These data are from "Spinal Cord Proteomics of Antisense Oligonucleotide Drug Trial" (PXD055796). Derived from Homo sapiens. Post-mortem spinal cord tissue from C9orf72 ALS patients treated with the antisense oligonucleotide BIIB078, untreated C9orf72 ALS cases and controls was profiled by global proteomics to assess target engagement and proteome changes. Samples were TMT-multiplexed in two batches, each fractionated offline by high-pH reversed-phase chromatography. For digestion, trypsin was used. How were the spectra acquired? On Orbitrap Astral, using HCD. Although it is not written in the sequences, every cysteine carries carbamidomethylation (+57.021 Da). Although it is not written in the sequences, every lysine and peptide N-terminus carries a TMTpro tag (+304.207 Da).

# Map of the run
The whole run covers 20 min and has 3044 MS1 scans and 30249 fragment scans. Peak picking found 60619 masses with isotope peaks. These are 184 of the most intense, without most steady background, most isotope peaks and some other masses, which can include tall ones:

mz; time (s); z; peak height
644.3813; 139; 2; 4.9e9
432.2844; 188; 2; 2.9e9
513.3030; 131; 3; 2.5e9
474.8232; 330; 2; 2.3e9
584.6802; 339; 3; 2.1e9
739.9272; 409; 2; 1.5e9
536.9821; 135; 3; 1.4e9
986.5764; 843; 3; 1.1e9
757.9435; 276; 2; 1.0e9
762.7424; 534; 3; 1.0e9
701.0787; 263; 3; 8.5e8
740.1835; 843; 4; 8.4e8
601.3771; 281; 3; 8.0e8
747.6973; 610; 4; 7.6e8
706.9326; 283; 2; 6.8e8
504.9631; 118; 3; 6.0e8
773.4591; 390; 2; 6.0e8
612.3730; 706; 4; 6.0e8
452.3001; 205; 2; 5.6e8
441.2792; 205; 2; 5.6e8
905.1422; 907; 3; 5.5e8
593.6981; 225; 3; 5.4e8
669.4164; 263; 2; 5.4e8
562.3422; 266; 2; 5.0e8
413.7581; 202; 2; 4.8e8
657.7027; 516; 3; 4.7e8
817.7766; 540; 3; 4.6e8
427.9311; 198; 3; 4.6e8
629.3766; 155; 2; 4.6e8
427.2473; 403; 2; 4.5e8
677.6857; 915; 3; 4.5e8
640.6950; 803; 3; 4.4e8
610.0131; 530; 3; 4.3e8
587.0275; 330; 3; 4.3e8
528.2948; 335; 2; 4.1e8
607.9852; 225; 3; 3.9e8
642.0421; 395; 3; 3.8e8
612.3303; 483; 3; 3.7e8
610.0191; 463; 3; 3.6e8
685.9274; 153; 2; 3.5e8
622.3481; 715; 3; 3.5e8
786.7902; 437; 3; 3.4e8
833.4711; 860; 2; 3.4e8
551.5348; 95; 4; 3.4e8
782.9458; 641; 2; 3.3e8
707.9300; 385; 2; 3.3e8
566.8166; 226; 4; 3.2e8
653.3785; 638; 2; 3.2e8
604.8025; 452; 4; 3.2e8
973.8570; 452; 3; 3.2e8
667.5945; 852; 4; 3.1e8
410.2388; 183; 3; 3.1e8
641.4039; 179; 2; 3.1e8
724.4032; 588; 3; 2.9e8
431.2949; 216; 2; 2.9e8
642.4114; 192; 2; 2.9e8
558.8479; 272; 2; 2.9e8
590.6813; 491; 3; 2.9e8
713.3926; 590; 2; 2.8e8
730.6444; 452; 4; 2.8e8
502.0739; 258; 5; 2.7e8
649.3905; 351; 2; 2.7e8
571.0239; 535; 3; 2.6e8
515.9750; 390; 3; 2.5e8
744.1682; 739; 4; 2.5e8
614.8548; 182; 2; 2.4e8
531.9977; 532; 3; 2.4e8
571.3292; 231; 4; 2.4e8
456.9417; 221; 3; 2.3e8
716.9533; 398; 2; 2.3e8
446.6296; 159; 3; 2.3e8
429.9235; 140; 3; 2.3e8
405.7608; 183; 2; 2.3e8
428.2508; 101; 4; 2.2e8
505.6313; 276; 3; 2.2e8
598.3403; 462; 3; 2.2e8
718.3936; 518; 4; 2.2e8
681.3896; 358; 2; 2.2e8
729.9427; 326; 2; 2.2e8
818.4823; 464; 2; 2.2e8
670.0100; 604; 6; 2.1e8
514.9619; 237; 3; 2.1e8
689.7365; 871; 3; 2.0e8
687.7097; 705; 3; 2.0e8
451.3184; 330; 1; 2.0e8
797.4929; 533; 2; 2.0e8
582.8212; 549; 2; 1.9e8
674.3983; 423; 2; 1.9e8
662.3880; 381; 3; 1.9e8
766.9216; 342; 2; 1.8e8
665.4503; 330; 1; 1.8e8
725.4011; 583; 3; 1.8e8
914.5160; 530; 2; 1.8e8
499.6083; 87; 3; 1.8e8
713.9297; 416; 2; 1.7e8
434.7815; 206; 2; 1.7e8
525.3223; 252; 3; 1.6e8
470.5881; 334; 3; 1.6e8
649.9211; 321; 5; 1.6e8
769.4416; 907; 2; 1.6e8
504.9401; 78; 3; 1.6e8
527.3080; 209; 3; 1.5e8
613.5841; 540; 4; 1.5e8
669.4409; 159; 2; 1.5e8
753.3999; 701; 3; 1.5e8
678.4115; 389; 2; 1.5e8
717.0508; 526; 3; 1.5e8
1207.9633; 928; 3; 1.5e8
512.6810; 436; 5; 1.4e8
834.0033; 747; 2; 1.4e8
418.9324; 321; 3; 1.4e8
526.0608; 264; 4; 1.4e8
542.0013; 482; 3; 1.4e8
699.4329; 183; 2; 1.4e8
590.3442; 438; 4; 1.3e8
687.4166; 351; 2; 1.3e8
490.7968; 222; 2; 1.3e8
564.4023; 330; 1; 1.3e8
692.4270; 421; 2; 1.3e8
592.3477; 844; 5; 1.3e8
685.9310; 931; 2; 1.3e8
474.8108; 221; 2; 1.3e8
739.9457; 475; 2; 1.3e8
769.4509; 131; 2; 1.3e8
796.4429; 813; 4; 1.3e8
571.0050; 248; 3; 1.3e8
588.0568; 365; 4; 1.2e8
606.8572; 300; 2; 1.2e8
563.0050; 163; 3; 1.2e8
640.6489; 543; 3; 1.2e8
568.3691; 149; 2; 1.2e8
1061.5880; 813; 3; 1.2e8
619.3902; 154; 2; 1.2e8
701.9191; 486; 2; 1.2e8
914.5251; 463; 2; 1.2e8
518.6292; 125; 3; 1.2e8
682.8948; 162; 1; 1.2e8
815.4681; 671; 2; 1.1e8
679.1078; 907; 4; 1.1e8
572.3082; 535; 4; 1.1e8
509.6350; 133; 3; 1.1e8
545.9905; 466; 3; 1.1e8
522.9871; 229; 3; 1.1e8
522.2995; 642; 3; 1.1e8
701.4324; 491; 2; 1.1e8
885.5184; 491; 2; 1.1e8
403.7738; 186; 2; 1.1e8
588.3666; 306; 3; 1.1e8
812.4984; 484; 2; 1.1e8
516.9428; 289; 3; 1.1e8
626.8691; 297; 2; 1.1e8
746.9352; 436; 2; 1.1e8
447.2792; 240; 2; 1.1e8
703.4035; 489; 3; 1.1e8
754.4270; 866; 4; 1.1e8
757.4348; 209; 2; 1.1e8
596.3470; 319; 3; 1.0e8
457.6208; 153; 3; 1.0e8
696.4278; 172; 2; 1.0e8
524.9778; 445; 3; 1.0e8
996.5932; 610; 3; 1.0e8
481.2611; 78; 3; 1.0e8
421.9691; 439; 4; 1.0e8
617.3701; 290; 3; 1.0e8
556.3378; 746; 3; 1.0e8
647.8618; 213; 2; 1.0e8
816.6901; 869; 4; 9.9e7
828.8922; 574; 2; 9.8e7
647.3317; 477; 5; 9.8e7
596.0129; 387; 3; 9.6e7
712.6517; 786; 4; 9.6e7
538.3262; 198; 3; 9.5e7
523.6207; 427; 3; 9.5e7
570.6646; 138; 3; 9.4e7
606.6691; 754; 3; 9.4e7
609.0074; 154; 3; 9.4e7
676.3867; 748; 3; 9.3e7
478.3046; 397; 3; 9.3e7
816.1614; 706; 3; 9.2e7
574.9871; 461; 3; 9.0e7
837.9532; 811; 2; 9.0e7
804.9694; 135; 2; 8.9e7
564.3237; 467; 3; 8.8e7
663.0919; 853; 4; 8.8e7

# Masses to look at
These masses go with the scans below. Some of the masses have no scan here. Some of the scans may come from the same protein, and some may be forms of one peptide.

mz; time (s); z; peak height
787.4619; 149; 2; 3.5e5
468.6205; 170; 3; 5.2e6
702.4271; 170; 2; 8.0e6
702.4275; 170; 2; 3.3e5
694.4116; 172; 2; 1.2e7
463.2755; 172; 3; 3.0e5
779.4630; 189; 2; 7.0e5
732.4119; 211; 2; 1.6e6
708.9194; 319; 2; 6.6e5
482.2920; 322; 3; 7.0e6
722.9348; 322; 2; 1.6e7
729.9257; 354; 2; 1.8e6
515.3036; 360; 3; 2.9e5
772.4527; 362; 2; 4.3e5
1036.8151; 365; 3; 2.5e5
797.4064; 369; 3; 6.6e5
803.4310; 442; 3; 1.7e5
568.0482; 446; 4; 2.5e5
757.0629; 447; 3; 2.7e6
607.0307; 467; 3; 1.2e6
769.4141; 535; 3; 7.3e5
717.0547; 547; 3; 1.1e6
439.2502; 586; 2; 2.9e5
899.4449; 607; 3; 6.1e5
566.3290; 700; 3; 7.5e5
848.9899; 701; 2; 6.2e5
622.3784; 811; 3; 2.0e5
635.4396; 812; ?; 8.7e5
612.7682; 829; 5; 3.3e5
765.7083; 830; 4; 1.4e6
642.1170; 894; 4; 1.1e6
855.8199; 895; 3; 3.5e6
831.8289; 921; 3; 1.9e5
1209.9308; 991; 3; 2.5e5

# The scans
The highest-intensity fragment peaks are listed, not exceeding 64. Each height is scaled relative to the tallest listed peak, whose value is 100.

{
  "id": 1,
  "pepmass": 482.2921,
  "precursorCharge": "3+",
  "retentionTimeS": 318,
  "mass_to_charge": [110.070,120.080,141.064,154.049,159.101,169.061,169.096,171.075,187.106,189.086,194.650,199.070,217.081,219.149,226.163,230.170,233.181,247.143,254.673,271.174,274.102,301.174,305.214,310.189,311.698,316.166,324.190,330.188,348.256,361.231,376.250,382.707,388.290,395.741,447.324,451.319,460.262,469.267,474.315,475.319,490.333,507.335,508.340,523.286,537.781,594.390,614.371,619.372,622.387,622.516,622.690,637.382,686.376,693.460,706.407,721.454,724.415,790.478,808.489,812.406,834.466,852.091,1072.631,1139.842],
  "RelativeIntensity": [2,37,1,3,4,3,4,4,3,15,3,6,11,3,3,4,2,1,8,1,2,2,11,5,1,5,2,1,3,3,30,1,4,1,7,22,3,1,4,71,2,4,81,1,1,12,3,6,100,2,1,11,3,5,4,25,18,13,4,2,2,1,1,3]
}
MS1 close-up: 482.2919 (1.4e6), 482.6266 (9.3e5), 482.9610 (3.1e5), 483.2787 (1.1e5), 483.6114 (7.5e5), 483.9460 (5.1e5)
Suggested sequence: AVFVSEGK (0.99)
What each peak is: y1 451.319, y1++ 226.163, y2 508.340, y2++ 254.673, y3 637.382, y4 724.415, y6+++ 324.190, b1 376.250, b2 475.319, b3 622.387, b4 721.454, b5 808.489, y2-H2O 490.333, y3-H2O 619.372, y3-H2O++ 310.189, y4-H2O 706.407, b5-H2O 790.478, a1 348.256, a2 447.324, a3 594.390, a4 693.460, internal-VS-H2O 169.096, internal-VS 187.106, internal-SE-CO 189.086, internal-SE-H2O 199.070, internal-SE 217.081, internal-VF-CO 219.149, internal-VF 247.143, internal-SEG 274.102, Imm-F 120.080, whole tag 305.214

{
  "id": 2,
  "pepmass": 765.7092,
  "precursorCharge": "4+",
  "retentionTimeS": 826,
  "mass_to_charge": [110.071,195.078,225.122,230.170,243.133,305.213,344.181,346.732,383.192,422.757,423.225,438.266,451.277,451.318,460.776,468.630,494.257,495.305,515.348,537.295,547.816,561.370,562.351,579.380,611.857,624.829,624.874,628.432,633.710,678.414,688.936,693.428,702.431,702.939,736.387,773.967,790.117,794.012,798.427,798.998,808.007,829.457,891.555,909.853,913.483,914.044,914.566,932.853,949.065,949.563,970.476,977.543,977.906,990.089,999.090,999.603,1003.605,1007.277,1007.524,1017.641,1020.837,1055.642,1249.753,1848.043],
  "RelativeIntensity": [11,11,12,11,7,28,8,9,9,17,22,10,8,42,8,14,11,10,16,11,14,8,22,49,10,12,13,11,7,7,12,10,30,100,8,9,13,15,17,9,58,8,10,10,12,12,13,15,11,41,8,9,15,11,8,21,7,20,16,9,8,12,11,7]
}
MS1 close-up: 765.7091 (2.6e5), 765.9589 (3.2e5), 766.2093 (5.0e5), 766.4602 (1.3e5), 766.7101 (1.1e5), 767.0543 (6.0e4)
Suggested sequence: PLLESQKPLPDAVLEELQK (0.99)
What each peak is: y1 451.318, y2 579.380, y3++ 346.732, b2 515.348, b3 628.432, b7++ 702.939, b9++ 808.007, b11++ 914.044, b12++ 949.563, b13++ 999.090, b14++ 1055.642, y2-H2O 561.370, y2-NH3 562.351, b9-H2O++ 798.998, b13-H2O++ 990.089, internal-PDAV 383.192, internal-PLPD 423.225, internal-PLPDA 494.257, whole tag 305.213

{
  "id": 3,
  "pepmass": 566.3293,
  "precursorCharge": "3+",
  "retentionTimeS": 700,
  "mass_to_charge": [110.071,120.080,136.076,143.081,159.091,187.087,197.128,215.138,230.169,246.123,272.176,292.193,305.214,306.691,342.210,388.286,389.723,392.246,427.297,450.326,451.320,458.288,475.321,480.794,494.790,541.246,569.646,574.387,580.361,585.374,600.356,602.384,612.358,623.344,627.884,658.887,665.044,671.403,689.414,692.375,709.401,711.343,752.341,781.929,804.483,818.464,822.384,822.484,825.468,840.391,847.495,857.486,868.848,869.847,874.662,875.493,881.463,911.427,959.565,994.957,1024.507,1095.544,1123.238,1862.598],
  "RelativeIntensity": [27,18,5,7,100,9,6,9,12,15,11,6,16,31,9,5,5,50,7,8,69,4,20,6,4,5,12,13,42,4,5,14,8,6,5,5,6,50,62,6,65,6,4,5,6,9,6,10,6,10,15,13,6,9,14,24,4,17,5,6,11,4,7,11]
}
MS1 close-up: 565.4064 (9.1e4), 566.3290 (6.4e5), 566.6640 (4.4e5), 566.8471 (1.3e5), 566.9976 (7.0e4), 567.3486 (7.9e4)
Suggested sequence: SPLSWIEEK (0.99)
What each peak is: y1 451.320, y2 580.361, y3 709.401, y4 822.484, b1 392.246, b3 602.384, b4 689.414, b5 875.493, y3-NH3 692.375, y4-H2O 804.483, b4-H2O 671.403, b5-H2O 857.486, a3 574.387, a5 847.495, Imm-W 159.091, whole tag 305.214

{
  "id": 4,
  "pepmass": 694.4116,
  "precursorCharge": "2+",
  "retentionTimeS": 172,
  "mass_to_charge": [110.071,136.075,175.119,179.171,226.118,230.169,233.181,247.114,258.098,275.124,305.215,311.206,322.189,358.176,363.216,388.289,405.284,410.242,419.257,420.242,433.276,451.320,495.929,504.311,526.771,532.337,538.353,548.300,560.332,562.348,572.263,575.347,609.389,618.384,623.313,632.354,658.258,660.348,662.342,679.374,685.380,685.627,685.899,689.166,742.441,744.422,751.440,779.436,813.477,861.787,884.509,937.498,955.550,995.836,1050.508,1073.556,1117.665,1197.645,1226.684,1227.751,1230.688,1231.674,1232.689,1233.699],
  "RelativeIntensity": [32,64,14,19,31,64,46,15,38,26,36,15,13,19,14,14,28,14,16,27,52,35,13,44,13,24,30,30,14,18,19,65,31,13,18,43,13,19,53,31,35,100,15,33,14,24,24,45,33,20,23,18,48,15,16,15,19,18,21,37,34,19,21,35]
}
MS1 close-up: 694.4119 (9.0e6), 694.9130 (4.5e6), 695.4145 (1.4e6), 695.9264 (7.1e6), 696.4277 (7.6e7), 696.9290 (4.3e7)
Suggested sequence: QAAGFASK (0.99)
What each peak is: y1 451.320, y2 538.353, y3 609.389, y5 813.477, y6 884.509, y7 955.550, b1 433.276, b2 504.311, b3 575.347, b5 779.436, b7 937.498, a5 751.440, precursor-NH3++ 685.899, whole tag 305.215

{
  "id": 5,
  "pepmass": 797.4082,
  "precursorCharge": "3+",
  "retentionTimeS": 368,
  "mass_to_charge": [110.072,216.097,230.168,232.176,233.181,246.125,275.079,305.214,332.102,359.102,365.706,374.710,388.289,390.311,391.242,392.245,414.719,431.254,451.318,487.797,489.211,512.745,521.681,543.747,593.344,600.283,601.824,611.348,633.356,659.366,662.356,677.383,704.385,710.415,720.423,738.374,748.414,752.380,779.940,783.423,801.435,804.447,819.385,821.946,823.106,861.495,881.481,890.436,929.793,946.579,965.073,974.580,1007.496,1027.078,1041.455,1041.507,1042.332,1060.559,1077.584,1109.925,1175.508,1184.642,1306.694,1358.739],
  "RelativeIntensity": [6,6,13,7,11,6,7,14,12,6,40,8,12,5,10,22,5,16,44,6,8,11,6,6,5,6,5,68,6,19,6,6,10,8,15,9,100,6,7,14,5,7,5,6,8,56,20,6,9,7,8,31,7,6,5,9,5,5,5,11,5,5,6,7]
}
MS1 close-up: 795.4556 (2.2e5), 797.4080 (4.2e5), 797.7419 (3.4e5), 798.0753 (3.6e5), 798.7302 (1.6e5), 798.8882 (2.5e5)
Suggested sequence: SPSTAILCNTCGNVCK (0.99)
What each peak is: y1 451.318, y2 611.348, y3 710.415, y5 881.481, y6 1041.507, b1 392.245, b4 677.383, b5 748.414, b6 861.495, b7 974.580, y6-NH3++ 512.745, b4-H2O 659.366, a5 720.423, a7 946.579, internal-NT 216.097, internal-CN 275.079, internal-CGN 332.102, internal-LCNT 489.211, whole tag 305.214

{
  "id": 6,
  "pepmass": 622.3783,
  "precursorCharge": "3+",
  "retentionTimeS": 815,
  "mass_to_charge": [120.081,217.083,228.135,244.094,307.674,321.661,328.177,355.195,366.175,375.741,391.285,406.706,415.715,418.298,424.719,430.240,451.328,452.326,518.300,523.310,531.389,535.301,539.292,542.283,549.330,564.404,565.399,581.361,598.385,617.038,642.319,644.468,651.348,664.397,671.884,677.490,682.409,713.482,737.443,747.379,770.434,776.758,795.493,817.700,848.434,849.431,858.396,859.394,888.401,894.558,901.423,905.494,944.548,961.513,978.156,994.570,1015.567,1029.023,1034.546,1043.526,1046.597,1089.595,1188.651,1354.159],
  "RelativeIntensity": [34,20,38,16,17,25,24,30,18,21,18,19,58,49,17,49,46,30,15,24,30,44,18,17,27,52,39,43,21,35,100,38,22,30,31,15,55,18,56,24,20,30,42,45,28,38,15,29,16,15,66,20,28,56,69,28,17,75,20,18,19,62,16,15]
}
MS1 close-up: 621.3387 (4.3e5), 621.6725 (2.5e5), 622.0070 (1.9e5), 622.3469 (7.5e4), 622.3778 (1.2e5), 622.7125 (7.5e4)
Suggested sequence: ETPDTLLNILK (0.90)
What each peak is: y1 451.328, y2 564.404, y3 677.490, b2 535.301, b4 747.379, b5 848.434, b6 961.513, b8 1188.651
Apparently also in the isolation window: LYTLVLTDPDAPSR, charge 3, m/z 622.35; its peaks: y4 430.240, b2 581.361, y6 642.319, b3 682.409, b4 795.493, y8 858.396, b5 894.558

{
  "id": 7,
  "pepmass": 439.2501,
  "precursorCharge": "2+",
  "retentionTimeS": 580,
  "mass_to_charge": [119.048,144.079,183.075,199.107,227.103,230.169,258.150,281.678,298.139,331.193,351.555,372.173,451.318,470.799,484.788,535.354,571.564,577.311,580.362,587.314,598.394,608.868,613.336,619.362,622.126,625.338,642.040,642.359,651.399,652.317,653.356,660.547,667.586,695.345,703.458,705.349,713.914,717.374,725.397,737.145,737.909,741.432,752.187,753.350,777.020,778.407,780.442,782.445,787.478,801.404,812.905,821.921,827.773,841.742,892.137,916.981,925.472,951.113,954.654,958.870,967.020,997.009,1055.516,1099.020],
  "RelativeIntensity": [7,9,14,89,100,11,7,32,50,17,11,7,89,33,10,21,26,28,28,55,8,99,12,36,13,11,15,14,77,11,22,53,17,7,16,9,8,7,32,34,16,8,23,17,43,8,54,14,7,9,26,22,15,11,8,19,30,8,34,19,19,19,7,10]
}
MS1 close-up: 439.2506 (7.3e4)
Suggested sequence: unidentified

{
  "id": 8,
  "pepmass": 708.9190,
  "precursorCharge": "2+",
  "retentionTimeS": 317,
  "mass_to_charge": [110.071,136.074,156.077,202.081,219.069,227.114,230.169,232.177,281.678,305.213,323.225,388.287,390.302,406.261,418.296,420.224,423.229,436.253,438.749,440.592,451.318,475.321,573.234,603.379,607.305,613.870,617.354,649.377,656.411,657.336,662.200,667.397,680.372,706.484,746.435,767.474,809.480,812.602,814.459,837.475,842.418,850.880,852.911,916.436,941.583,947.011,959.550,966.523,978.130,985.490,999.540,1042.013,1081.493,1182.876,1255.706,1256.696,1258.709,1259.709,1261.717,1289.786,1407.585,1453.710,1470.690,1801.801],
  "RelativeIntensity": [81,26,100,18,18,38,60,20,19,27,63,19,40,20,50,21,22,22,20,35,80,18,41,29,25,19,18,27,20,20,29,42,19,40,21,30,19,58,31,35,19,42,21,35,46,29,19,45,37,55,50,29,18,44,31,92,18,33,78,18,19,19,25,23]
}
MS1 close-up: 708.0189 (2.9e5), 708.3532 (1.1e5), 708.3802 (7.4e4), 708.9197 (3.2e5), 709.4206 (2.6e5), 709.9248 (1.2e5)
Suggested sequence: LGQFSEK (0.98)
What each peak is: y1 451.318, y3 667.397, y4 814.459, y6 999.540, b1 418.296, b2 475.321, b3 603.379, b5 837.475, b6 966.523, y3-H2O 649.377, a1 390.302, a5 809.480, whole tag 305.213

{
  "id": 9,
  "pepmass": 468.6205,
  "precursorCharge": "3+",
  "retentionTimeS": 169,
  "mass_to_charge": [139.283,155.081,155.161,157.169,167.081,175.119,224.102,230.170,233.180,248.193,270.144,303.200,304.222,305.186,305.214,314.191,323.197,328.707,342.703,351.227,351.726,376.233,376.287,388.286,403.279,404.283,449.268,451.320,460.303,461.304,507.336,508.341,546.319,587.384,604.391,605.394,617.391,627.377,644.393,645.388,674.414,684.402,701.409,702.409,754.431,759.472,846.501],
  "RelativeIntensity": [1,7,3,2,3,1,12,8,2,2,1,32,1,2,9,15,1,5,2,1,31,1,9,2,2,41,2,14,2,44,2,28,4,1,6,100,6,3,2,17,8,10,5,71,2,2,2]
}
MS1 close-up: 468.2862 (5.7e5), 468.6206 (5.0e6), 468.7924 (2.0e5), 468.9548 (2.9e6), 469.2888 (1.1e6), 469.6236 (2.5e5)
Suggested sequence: VGPSGPPGK (0.99)
What each peak is: y1 451.320, y2 508.341, y3 605.394, y3++ 303.200, y4++ 351.726, y5 759.472, y6 846.501, b1 404.283, b2 461.304, b4 645.388, b5 702.409, y3-H2O 587.384, b4-H2O 627.377, b5-H2O 684.402, a1 376.287, a4 617.391, a5 674.414, internal-GP 155.081, whole tag 305.214

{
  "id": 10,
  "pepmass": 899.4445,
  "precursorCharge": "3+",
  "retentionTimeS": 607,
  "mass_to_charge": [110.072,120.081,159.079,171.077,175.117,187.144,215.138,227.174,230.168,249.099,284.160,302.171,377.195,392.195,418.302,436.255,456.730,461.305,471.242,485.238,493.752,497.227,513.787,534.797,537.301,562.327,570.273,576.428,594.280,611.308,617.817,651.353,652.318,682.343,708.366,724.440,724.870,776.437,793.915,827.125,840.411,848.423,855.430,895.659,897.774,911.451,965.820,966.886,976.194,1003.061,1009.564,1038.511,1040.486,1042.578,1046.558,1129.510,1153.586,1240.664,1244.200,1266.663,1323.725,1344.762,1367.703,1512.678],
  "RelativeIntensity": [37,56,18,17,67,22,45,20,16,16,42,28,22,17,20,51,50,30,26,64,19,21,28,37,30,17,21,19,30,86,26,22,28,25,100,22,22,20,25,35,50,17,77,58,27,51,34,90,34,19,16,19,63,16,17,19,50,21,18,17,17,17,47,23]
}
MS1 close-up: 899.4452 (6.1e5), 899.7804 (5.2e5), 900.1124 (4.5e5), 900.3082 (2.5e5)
Suggested sequence: MTGGGFGGCTVTLLEASAAPHAMR (0.99)
What each peak is: y1 175.117, y3 377.195, y5 611.308, y6 682.343, y8 840.411, y9 911.451, y10 1040.486, y11 1153.586, y12 1266.663, y13 1367.703, b1 436.255, b2 537.301, b4 651.353, b5 708.366, b6 855.430, b9 1129.510, y4-NH3 497.227, y5-NH3 594.280, internal-TL-CO 187.144, internal-TL 215.138, internal-LL 227.174, internal-TVT-H2O 284.160, internal-TVT 302.171, Imm-H 110.072, Imm-F 120.081

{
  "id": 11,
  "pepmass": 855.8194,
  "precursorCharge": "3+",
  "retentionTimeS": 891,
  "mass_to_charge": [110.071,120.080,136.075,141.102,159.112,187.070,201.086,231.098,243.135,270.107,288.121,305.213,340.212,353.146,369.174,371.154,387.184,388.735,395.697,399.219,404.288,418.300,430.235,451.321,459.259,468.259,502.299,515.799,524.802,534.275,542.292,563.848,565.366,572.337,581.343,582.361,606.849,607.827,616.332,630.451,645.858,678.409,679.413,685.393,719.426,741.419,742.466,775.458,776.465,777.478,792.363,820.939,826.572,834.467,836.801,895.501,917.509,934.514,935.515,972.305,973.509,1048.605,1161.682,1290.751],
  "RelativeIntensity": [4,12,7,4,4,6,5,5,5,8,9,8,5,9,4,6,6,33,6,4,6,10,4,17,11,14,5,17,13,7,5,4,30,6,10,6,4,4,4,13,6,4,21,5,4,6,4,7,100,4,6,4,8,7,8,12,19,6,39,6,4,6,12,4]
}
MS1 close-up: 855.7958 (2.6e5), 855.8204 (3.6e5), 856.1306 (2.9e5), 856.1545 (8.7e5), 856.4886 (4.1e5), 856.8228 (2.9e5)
Suggested sequence: IFPGDTILETGEVIPPMK (0.99)
What each peak is: y1 451.321, y2 582.361, y3 679.413, y3++ 340.212, y4 776.465, y4++ 388.735, b1 418.300, b2 565.366, b5 834.467, b6 935.515, b7 1048.605, b8 1161.682, b6-H2O 917.509, internal-GE 187.070, internal-ET 231.098, internal-LE 243.135, internal-PGD 270.107, internal-ETG 288.121, internal-PGDT 371.154, Imm-F 120.080, whole tag 305.213

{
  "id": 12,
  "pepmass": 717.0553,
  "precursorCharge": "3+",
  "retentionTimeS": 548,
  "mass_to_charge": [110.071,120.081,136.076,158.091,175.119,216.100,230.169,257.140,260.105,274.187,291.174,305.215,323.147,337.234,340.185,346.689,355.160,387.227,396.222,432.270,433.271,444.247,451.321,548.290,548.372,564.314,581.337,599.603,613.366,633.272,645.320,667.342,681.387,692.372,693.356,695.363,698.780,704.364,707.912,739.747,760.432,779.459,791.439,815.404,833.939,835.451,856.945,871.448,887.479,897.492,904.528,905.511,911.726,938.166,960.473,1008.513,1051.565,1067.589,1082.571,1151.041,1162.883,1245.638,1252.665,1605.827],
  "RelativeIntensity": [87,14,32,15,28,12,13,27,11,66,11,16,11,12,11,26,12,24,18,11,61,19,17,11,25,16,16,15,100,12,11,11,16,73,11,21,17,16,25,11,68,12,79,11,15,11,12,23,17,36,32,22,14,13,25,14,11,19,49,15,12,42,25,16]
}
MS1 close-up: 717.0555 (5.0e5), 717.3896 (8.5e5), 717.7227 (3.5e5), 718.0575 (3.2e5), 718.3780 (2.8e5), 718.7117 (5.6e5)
Suggested sequence: QMQVLYGQHFPIEVR (0.99)
What each peak is: y1 175.119, y2 274.187, y5 613.366, y6 760.432, y7 897.492, y9 1082.571, y10 1245.638, b1 433.271, b2 564.314, b3 692.372, b4 791.439, b5 904.528, b6 1067.589, b8 1252.665, b9++ 695.363, y1-NH3 158.091, y8-NH3 1008.513, internal-MQ 260.105, internal-GQH 323.147, internal-PIE 340.185, Imm-H 110.071, Imm-F 120.081, Imm-Y 136.076, whole tag 305.215

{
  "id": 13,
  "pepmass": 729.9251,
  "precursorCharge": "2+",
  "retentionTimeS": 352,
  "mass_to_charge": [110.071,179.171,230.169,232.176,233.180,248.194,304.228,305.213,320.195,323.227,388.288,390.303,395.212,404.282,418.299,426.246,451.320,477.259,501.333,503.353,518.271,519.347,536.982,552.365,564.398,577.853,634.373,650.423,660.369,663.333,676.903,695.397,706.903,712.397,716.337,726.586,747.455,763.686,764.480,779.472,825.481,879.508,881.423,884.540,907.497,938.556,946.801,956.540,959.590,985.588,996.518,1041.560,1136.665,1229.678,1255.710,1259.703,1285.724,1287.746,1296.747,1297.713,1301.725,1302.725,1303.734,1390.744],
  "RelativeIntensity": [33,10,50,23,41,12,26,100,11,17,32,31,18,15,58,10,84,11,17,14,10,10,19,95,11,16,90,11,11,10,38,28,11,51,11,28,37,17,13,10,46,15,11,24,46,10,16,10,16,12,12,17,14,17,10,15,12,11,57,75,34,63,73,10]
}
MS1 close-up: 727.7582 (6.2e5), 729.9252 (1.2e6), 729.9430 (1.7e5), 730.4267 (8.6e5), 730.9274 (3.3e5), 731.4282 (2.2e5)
Suggested sequence: LTDLCTK (0.99)
What each peak is: y1 451.320, y2 552.365, y3 712.397, y4 825.481, y6 1041.560, b1 418.299, b2 519.347, b3 634.373, b4 747.455, b5 907.497, b2-H2O 501.333, a1 390.303, whole tag 305.213

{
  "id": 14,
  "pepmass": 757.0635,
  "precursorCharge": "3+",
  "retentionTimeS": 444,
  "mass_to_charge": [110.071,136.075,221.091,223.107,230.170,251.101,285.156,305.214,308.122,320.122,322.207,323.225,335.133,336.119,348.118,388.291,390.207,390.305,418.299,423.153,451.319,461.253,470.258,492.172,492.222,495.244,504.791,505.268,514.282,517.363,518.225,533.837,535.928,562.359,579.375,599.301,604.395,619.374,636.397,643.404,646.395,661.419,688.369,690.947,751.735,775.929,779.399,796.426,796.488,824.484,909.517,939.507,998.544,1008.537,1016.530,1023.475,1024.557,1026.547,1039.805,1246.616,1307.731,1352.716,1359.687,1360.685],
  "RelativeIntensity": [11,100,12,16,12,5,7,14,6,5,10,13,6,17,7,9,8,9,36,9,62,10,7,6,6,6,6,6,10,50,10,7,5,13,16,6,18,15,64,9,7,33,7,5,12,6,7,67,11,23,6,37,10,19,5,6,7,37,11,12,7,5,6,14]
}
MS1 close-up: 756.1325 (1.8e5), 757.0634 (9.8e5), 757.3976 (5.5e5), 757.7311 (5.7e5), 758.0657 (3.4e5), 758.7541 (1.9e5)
Suggested sequence: LVSGYDSYGNICGQK (0.99)
What each peak is: y1 451.319, y2 579.375, y3 636.397, y4 796.426, y5 909.517, b1 418.299, b2 517.363, b3 604.395, b4 661.419, b5 824.484, b6 939.507, b7 1026.547, b9 1246.616, b10 1360.685, y2-NH3 562.359, y3-NH3 619.374, y4-NH3 779.399, y4-NH3++ 390.207, b4-H2O 643.404, b7-H2O 1008.537, a1 390.305, a5 796.488, a7 998.544, internal-GY 221.091, internal-SY-CO 223.107, internal-SY 251.101, internal-GNI 285.156, internal-SGY 308.122, internal-YGN 335.133, internal-GYD 336.119, internal-SGYD 423.153, Imm-Y 136.075, whole tag 305.214

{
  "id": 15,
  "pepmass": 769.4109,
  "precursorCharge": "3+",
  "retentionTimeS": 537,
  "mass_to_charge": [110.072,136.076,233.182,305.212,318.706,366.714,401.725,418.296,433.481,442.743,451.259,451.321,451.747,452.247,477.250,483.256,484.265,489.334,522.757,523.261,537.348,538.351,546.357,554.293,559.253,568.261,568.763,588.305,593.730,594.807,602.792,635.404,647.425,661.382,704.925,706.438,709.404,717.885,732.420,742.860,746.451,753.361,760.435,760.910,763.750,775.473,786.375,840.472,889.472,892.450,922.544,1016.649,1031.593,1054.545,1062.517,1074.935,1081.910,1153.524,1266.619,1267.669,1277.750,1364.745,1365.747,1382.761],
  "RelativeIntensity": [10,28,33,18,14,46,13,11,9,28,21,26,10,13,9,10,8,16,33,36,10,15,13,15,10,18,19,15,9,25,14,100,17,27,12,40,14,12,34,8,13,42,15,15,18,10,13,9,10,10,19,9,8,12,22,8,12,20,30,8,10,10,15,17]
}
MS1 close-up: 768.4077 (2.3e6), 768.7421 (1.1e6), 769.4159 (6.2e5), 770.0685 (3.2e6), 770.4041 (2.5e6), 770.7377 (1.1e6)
Suggested sequence: LAGDACTCLYAVAPSK with an M+1 precursor (0.99)
What each peak is: y1 451.321, y2 538.351, y3 635.404, y4 706.438, b1 418.296, b2 489.334, b3 546.357, b4 661.382, b5 732.420, b6 892.450, b8 1153.524, b9 1266.619, Imm-Y 136.076, whole tag 305.212

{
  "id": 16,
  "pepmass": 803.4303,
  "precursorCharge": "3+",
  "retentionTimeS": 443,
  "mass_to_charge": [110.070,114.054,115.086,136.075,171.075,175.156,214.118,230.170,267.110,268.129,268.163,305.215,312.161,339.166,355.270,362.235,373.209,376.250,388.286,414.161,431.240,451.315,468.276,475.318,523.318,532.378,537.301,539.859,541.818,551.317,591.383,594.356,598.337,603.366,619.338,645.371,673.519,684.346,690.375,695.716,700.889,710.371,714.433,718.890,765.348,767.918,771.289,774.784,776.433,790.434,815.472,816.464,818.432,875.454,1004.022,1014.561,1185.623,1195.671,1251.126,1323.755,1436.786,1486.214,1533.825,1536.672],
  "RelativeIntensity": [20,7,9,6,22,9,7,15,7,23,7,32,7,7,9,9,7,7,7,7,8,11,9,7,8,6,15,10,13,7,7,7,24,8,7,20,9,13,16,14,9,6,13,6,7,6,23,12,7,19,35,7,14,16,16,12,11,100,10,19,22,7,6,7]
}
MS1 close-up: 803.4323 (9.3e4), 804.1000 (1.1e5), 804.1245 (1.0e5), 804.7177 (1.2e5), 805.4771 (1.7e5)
Suggested sequence: GSP[Oxidation]GAQGPP[Oxidation]GAP[Oxidation]GPLGIAGITGAR (0.25); or GSP[Oxidation]GAQGPP[Oxidation]GAPGP[Oxidation]LGIAGITGAR (0.10)
Positional isomers that this scan does not fully resolve.
What each peak is, assuming the first: y7 645.371, y9 815.472, y12++ 541.818, y13 1195.671, y13++ 598.337, y15 1323.755, y16 1436.786, y16++ 718.890, y17 1533.825, b1 362.235, b4 619.338, b5 690.375, b6 818.432, b7 875.454, y16-NH3++ 710.371, a6 790.434, internal-GPP[Oxidation] 268.129, internal-GPL 268.163, internal-PP[Oxidation]GA 339.166, internal-P[Oxidation]GPLGI 551.317, whole tag 305.215

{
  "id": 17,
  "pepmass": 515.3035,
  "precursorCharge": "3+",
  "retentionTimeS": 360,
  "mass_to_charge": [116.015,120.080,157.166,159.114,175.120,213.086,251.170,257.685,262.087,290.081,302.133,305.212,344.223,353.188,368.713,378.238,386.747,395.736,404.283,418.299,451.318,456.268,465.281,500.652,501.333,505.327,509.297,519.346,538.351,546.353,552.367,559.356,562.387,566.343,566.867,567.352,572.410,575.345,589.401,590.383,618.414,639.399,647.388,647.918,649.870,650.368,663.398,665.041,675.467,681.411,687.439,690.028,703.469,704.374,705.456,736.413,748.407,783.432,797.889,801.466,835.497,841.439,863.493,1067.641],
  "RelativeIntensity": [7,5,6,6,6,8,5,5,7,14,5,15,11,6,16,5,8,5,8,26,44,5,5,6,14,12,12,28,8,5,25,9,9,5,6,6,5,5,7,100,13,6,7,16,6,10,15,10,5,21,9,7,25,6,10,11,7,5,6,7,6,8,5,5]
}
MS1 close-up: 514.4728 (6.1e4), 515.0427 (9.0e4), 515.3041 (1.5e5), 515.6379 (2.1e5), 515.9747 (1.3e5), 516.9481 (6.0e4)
Suggested sequence: ITALCETK (0.99)
What each peak is: y1 451.318, y2 552.367, y3 681.411, y4 841.439, b1 418.299, b2 519.346, b3 590.383, b4 703.469, b5 863.493, y3-H2O 663.398, b2-H2O 501.333, a3 562.387, a5 835.497, precursor-H2O+++ 509.297, internal-CE-CO 262.087, internal-CE 290.081, whole tag 305.212

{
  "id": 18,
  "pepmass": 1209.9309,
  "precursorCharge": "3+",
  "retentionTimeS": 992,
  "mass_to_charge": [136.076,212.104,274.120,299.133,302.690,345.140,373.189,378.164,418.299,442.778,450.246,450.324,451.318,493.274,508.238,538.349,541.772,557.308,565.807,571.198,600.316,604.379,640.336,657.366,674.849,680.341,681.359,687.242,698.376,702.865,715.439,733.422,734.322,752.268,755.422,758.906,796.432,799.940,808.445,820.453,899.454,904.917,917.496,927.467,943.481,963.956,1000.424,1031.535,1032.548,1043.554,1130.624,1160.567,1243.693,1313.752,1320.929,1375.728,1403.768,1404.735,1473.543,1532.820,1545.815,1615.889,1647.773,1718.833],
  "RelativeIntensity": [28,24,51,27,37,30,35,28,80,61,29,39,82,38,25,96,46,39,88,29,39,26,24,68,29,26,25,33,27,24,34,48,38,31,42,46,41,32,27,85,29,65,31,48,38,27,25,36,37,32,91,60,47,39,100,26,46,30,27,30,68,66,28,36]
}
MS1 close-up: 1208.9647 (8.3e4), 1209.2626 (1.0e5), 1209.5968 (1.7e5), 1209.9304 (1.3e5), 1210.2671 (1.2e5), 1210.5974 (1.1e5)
Suggested sequence: LWESPNVLCLVYDVTNEESFNNCSK with an M+2 precursor (0.98)
What each peak is: y1 451.318, y2 538.349, y3 698.376, y7 1160.567, b1 418.299, b2 604.379, b3 733.422, b4 820.453, b5 917.496, b6 1031.535, b7 1130.624, b8 1243.693, b11 1615.889, y3-NH3 681.359, internal-SPN 299.133, internal-TNE 345.140, internal-VLC 373.189, internal-VYD 378.164, Imm-Y 136.076

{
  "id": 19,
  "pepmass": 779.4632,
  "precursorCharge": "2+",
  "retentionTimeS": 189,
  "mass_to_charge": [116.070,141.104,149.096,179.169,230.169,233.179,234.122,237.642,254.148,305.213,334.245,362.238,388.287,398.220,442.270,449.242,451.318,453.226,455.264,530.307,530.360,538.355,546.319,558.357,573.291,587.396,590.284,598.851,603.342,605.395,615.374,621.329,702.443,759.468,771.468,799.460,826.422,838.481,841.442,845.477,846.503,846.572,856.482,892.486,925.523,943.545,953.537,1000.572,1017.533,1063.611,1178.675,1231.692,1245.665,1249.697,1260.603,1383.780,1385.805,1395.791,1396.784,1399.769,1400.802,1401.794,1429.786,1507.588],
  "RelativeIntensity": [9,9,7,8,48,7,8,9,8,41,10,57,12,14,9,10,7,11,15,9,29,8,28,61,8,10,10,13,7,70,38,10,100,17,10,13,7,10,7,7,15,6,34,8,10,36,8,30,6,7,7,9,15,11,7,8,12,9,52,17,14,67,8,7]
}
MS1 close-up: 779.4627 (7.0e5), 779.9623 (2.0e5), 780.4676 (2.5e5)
Against scan 9, the neutral mass is about 154.07 Da heavier. Shared peaks include that scan's y1, y3, y5 and y6. Shifted by that mass: that scan's b1 to 558.357 (b3 here), b2 to 615.374 (b4 here), b4 to 799.460 (b6 here), b5 to 856.482 (b7 here).
Suggested sequence: GPVGPSGPPGK (0.99)
What each peak is: y1 451.318, y3 605.395, y4 702.443, y5 759.468, y6 846.503, y7 943.545, y8 1000.572, y10++ 598.851, b1 362.238, b3 558.357, b4 615.374, b6 799.460, b7 856.482, b8 953.537, y10-H2O 1178.675, b7-H2O 838.481, a1 334.245, a3 530.360, a6 771.468, internal-PVG 254.148, whole tag 305.213

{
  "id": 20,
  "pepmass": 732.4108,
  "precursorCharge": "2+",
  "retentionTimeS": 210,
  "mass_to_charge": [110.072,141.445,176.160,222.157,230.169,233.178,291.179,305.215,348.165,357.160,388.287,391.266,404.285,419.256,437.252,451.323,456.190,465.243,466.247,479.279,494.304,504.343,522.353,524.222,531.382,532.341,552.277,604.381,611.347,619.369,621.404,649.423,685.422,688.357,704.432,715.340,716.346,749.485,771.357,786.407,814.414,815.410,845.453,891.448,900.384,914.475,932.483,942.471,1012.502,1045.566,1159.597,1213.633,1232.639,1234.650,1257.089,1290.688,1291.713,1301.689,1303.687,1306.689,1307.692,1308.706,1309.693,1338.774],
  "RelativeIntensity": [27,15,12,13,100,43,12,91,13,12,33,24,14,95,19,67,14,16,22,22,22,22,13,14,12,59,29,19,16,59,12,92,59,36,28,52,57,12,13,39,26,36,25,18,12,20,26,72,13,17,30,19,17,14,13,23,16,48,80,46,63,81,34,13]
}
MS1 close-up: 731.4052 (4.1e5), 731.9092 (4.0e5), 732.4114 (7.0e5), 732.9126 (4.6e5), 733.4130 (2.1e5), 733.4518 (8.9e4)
Suggested sequence: NISCYAK (0.99)
What each peak is: y1 451.323, y2 522.353, y3 685.422, y4 845.453, y5 932.483, y6 1045.566, b1 419.256, b2 532.341, b3 619.369, b5 942.471, y5-H2O 914.475, a1 391.266, a2 504.343, whole tag 305.215

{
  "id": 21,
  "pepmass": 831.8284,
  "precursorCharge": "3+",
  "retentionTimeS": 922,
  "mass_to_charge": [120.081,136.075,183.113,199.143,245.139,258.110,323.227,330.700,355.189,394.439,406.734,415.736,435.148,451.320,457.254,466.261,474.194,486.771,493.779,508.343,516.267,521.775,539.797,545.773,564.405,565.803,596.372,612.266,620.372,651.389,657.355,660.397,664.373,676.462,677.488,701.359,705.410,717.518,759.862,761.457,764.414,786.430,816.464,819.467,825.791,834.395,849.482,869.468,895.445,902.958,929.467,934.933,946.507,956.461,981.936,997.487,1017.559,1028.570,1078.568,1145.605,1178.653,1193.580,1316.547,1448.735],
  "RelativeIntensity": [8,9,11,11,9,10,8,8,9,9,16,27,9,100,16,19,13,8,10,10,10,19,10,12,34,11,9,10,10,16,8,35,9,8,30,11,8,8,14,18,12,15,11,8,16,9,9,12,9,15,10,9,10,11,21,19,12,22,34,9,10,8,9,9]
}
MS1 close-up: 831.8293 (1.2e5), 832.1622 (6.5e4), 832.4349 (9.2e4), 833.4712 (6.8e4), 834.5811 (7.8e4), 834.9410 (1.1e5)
Suggested sequence: NLQTSTEVGLIEQVLLK (0.90)
What each peak is: y1 451.320, y2 564.405, y3 677.488, b3 660.397, b4 761.457, b7 1078.568

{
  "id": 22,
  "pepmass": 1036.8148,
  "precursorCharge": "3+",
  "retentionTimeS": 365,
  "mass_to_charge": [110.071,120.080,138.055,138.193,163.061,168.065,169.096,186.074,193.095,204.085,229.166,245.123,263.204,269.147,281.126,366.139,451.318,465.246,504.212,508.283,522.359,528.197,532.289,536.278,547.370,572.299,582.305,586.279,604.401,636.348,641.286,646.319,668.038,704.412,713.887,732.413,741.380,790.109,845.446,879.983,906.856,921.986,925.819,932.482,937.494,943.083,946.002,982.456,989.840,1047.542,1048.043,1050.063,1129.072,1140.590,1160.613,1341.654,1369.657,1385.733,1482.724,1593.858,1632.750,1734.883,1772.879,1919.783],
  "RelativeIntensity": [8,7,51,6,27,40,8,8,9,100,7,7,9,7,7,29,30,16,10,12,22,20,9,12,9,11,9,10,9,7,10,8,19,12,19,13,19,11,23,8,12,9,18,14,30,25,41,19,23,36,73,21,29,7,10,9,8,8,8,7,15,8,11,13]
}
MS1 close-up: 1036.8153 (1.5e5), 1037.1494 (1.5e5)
Suggested sequence: CAPVN[Glycan:HexNAc2Hex5]ISCYAK with an M+1 precursor (0.90)
What each peak is: y1 451.318, y2 522.359, y4 845.446, y5 932.482, y10++ 713.887, b1 465.246, b2 536.278, b4 732.413, b9 1369.657, a2 508.283, a4 704.412, a9 1341.654, HexNAc fragment 138.055, HexNAc-2H2O 168.065, HexNAc-H2O 186.074, HexNAc 204.085, HexHexNAc 366.139, Hex2HexNAc 528.197, Y0++ 946.002, Y1++ 1047.542, internal-AP 169.096, Y1++ isotope 1048.043

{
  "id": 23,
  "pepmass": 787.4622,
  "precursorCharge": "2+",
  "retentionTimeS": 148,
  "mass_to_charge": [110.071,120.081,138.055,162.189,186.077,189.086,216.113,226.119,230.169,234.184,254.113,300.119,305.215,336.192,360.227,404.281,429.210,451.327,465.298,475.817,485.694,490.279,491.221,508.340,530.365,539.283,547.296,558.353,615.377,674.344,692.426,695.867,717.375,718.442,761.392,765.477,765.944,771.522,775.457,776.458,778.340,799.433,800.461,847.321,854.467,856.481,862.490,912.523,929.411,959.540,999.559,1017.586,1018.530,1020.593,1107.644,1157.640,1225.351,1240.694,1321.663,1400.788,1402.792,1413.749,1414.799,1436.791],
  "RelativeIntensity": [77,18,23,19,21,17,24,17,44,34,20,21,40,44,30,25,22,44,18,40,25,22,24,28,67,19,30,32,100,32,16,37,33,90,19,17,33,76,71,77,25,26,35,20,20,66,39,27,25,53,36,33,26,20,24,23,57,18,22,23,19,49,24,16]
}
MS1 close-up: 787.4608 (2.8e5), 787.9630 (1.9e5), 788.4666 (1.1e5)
Against scan 19, this peptide measures about 16.00 Da heavier. Recurring here: that scan's b3, b4, b7 and y1. Shifted by that mass: that scan's y4 to 718.442, y5 to 775.457, y6 to 862.490, y7 to 959.540.
Suggested sequence: GPVGPSGPP[Oxidation]GK (0.70)
What each peak is: y1 451.327, y2 508.340, y4 718.442, y5 775.457, y6 862.490, y7 959.540, b3 558.353, b4 615.377, b7 856.481, a3 530.365, whole tag 305.215

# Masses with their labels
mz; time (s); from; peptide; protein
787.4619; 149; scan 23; GPVGPSGPP[Oxidation]GK (uncertain); COL3A1, if the peptide is right
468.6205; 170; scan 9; VGPSGPPGK; COL3A1
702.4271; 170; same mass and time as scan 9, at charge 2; VGPSGPPGK; COL3A1
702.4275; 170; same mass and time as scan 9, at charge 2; VGPSGPPGK; COL3A1
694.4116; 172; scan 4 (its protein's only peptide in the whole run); QAAGFASK; SNX29 (rests on one peptide)
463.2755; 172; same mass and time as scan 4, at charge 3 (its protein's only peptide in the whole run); QAAGFASK; SNX29 (rests on one peptide)
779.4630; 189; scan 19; GPVGPSGPPGK; COL3A1
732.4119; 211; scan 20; NISCYAK; SLC44A1
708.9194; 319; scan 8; LGQFSEK; BLVRA
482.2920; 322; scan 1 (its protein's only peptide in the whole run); AVFVSEGK; CORO1A (rests on one peptide)
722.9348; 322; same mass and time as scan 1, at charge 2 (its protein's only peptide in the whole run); AVFVSEGK; CORO1A (rests on one peptide)
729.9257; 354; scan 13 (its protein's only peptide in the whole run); LTDLCTK; LETMD1 (rests on one peptide)
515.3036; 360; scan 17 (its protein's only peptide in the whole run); ITALCETK; ATG2A (rests on one peptide)
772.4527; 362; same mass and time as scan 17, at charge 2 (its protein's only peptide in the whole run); ITALCETK; ATG2A (rests on one peptide)
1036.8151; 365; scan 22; CAPVN[Glycan:HexNAc2Hex5]ISCYAK with an M+1 precursor; SLC44A1
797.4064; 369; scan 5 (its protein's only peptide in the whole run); SPSTAILCNTCGNVCK; ABLIM2 (rests on one peptide)
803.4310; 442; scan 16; GSP[Oxidation]GAQGPP[Oxidation]GAP[Oxidation]GPLGIAGITGAR (only a guess); COL3A1, if the peptide is right
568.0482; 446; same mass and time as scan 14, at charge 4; LVSGYDSYGNICGQK; SLC44A1
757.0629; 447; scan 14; LVSGYDSYGNICGQK; SLC44A1
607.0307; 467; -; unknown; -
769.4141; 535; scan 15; LAGDACTCLYAVAPSK with an M+1 precursor; SKIC3
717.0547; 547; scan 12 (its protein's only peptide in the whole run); QMQVLYGQHFPIEVR; STAT5A (rests on one peptide)
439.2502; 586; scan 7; unknown; -
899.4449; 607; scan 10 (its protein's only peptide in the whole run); MTGGGFGGCTVTLLEASAAPHAMR; GALK1 (rests on one peptide)
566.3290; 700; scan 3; SPLSWIEEK; BLVRA
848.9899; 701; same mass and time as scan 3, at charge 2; SPLSWIEEK; BLVRA
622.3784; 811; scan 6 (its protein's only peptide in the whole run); ETPDTLLNILK; NEK3 (rests on one peptide)
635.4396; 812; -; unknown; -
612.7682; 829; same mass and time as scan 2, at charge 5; PLLESQKPLPDAVLEELQK; SKIC3
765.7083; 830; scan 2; PLLESQKPLPDAVLEELQK; SKIC3
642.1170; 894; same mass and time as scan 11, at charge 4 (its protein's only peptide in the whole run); IFPGDTILETGEVIPPMK; NDUFB6 (rests on one peptide)
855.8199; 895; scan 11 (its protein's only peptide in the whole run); IFPGDTILETGEVIPPMK; NDUFB6 (rests on one peptide)
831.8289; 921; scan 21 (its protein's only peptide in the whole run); NLQTSTEVGLIEQVLLK; NBEA (rests on one peptide)
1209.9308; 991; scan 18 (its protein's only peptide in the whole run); LWESPNVLCLVYDVTNEESFNNCSK with an M+2 precursor; IFT27 (rests on one peptide)

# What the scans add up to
- Scans 2 and 15: 2 peptides of Superkiller complex protein 3 (SKIC3, Q6PGP7). These scans cover residues 719-734 and 1373-1391 of its 1564 residues.
- Scans 3 and 8: 2 peptides of Biliverdin reductase A (BLVRA, P53004). These scans cover residues 211-219 and 263-269 of its 296 residues.
- Scans 9 and 19: 2 peptides of Collagen alpha-1(III) chain (COL3A1, P02461). These scans cover residues 1140-1150 of its 1466 residues. Scans 16 and 23 may belong here too.
- Scans 14, 20 and 22: 3 peptides of Choline transporter-like protein 1 (SLC44A1, Q8WWI5). These scans cover residues 58-72 and 176-186 of its 657 residues.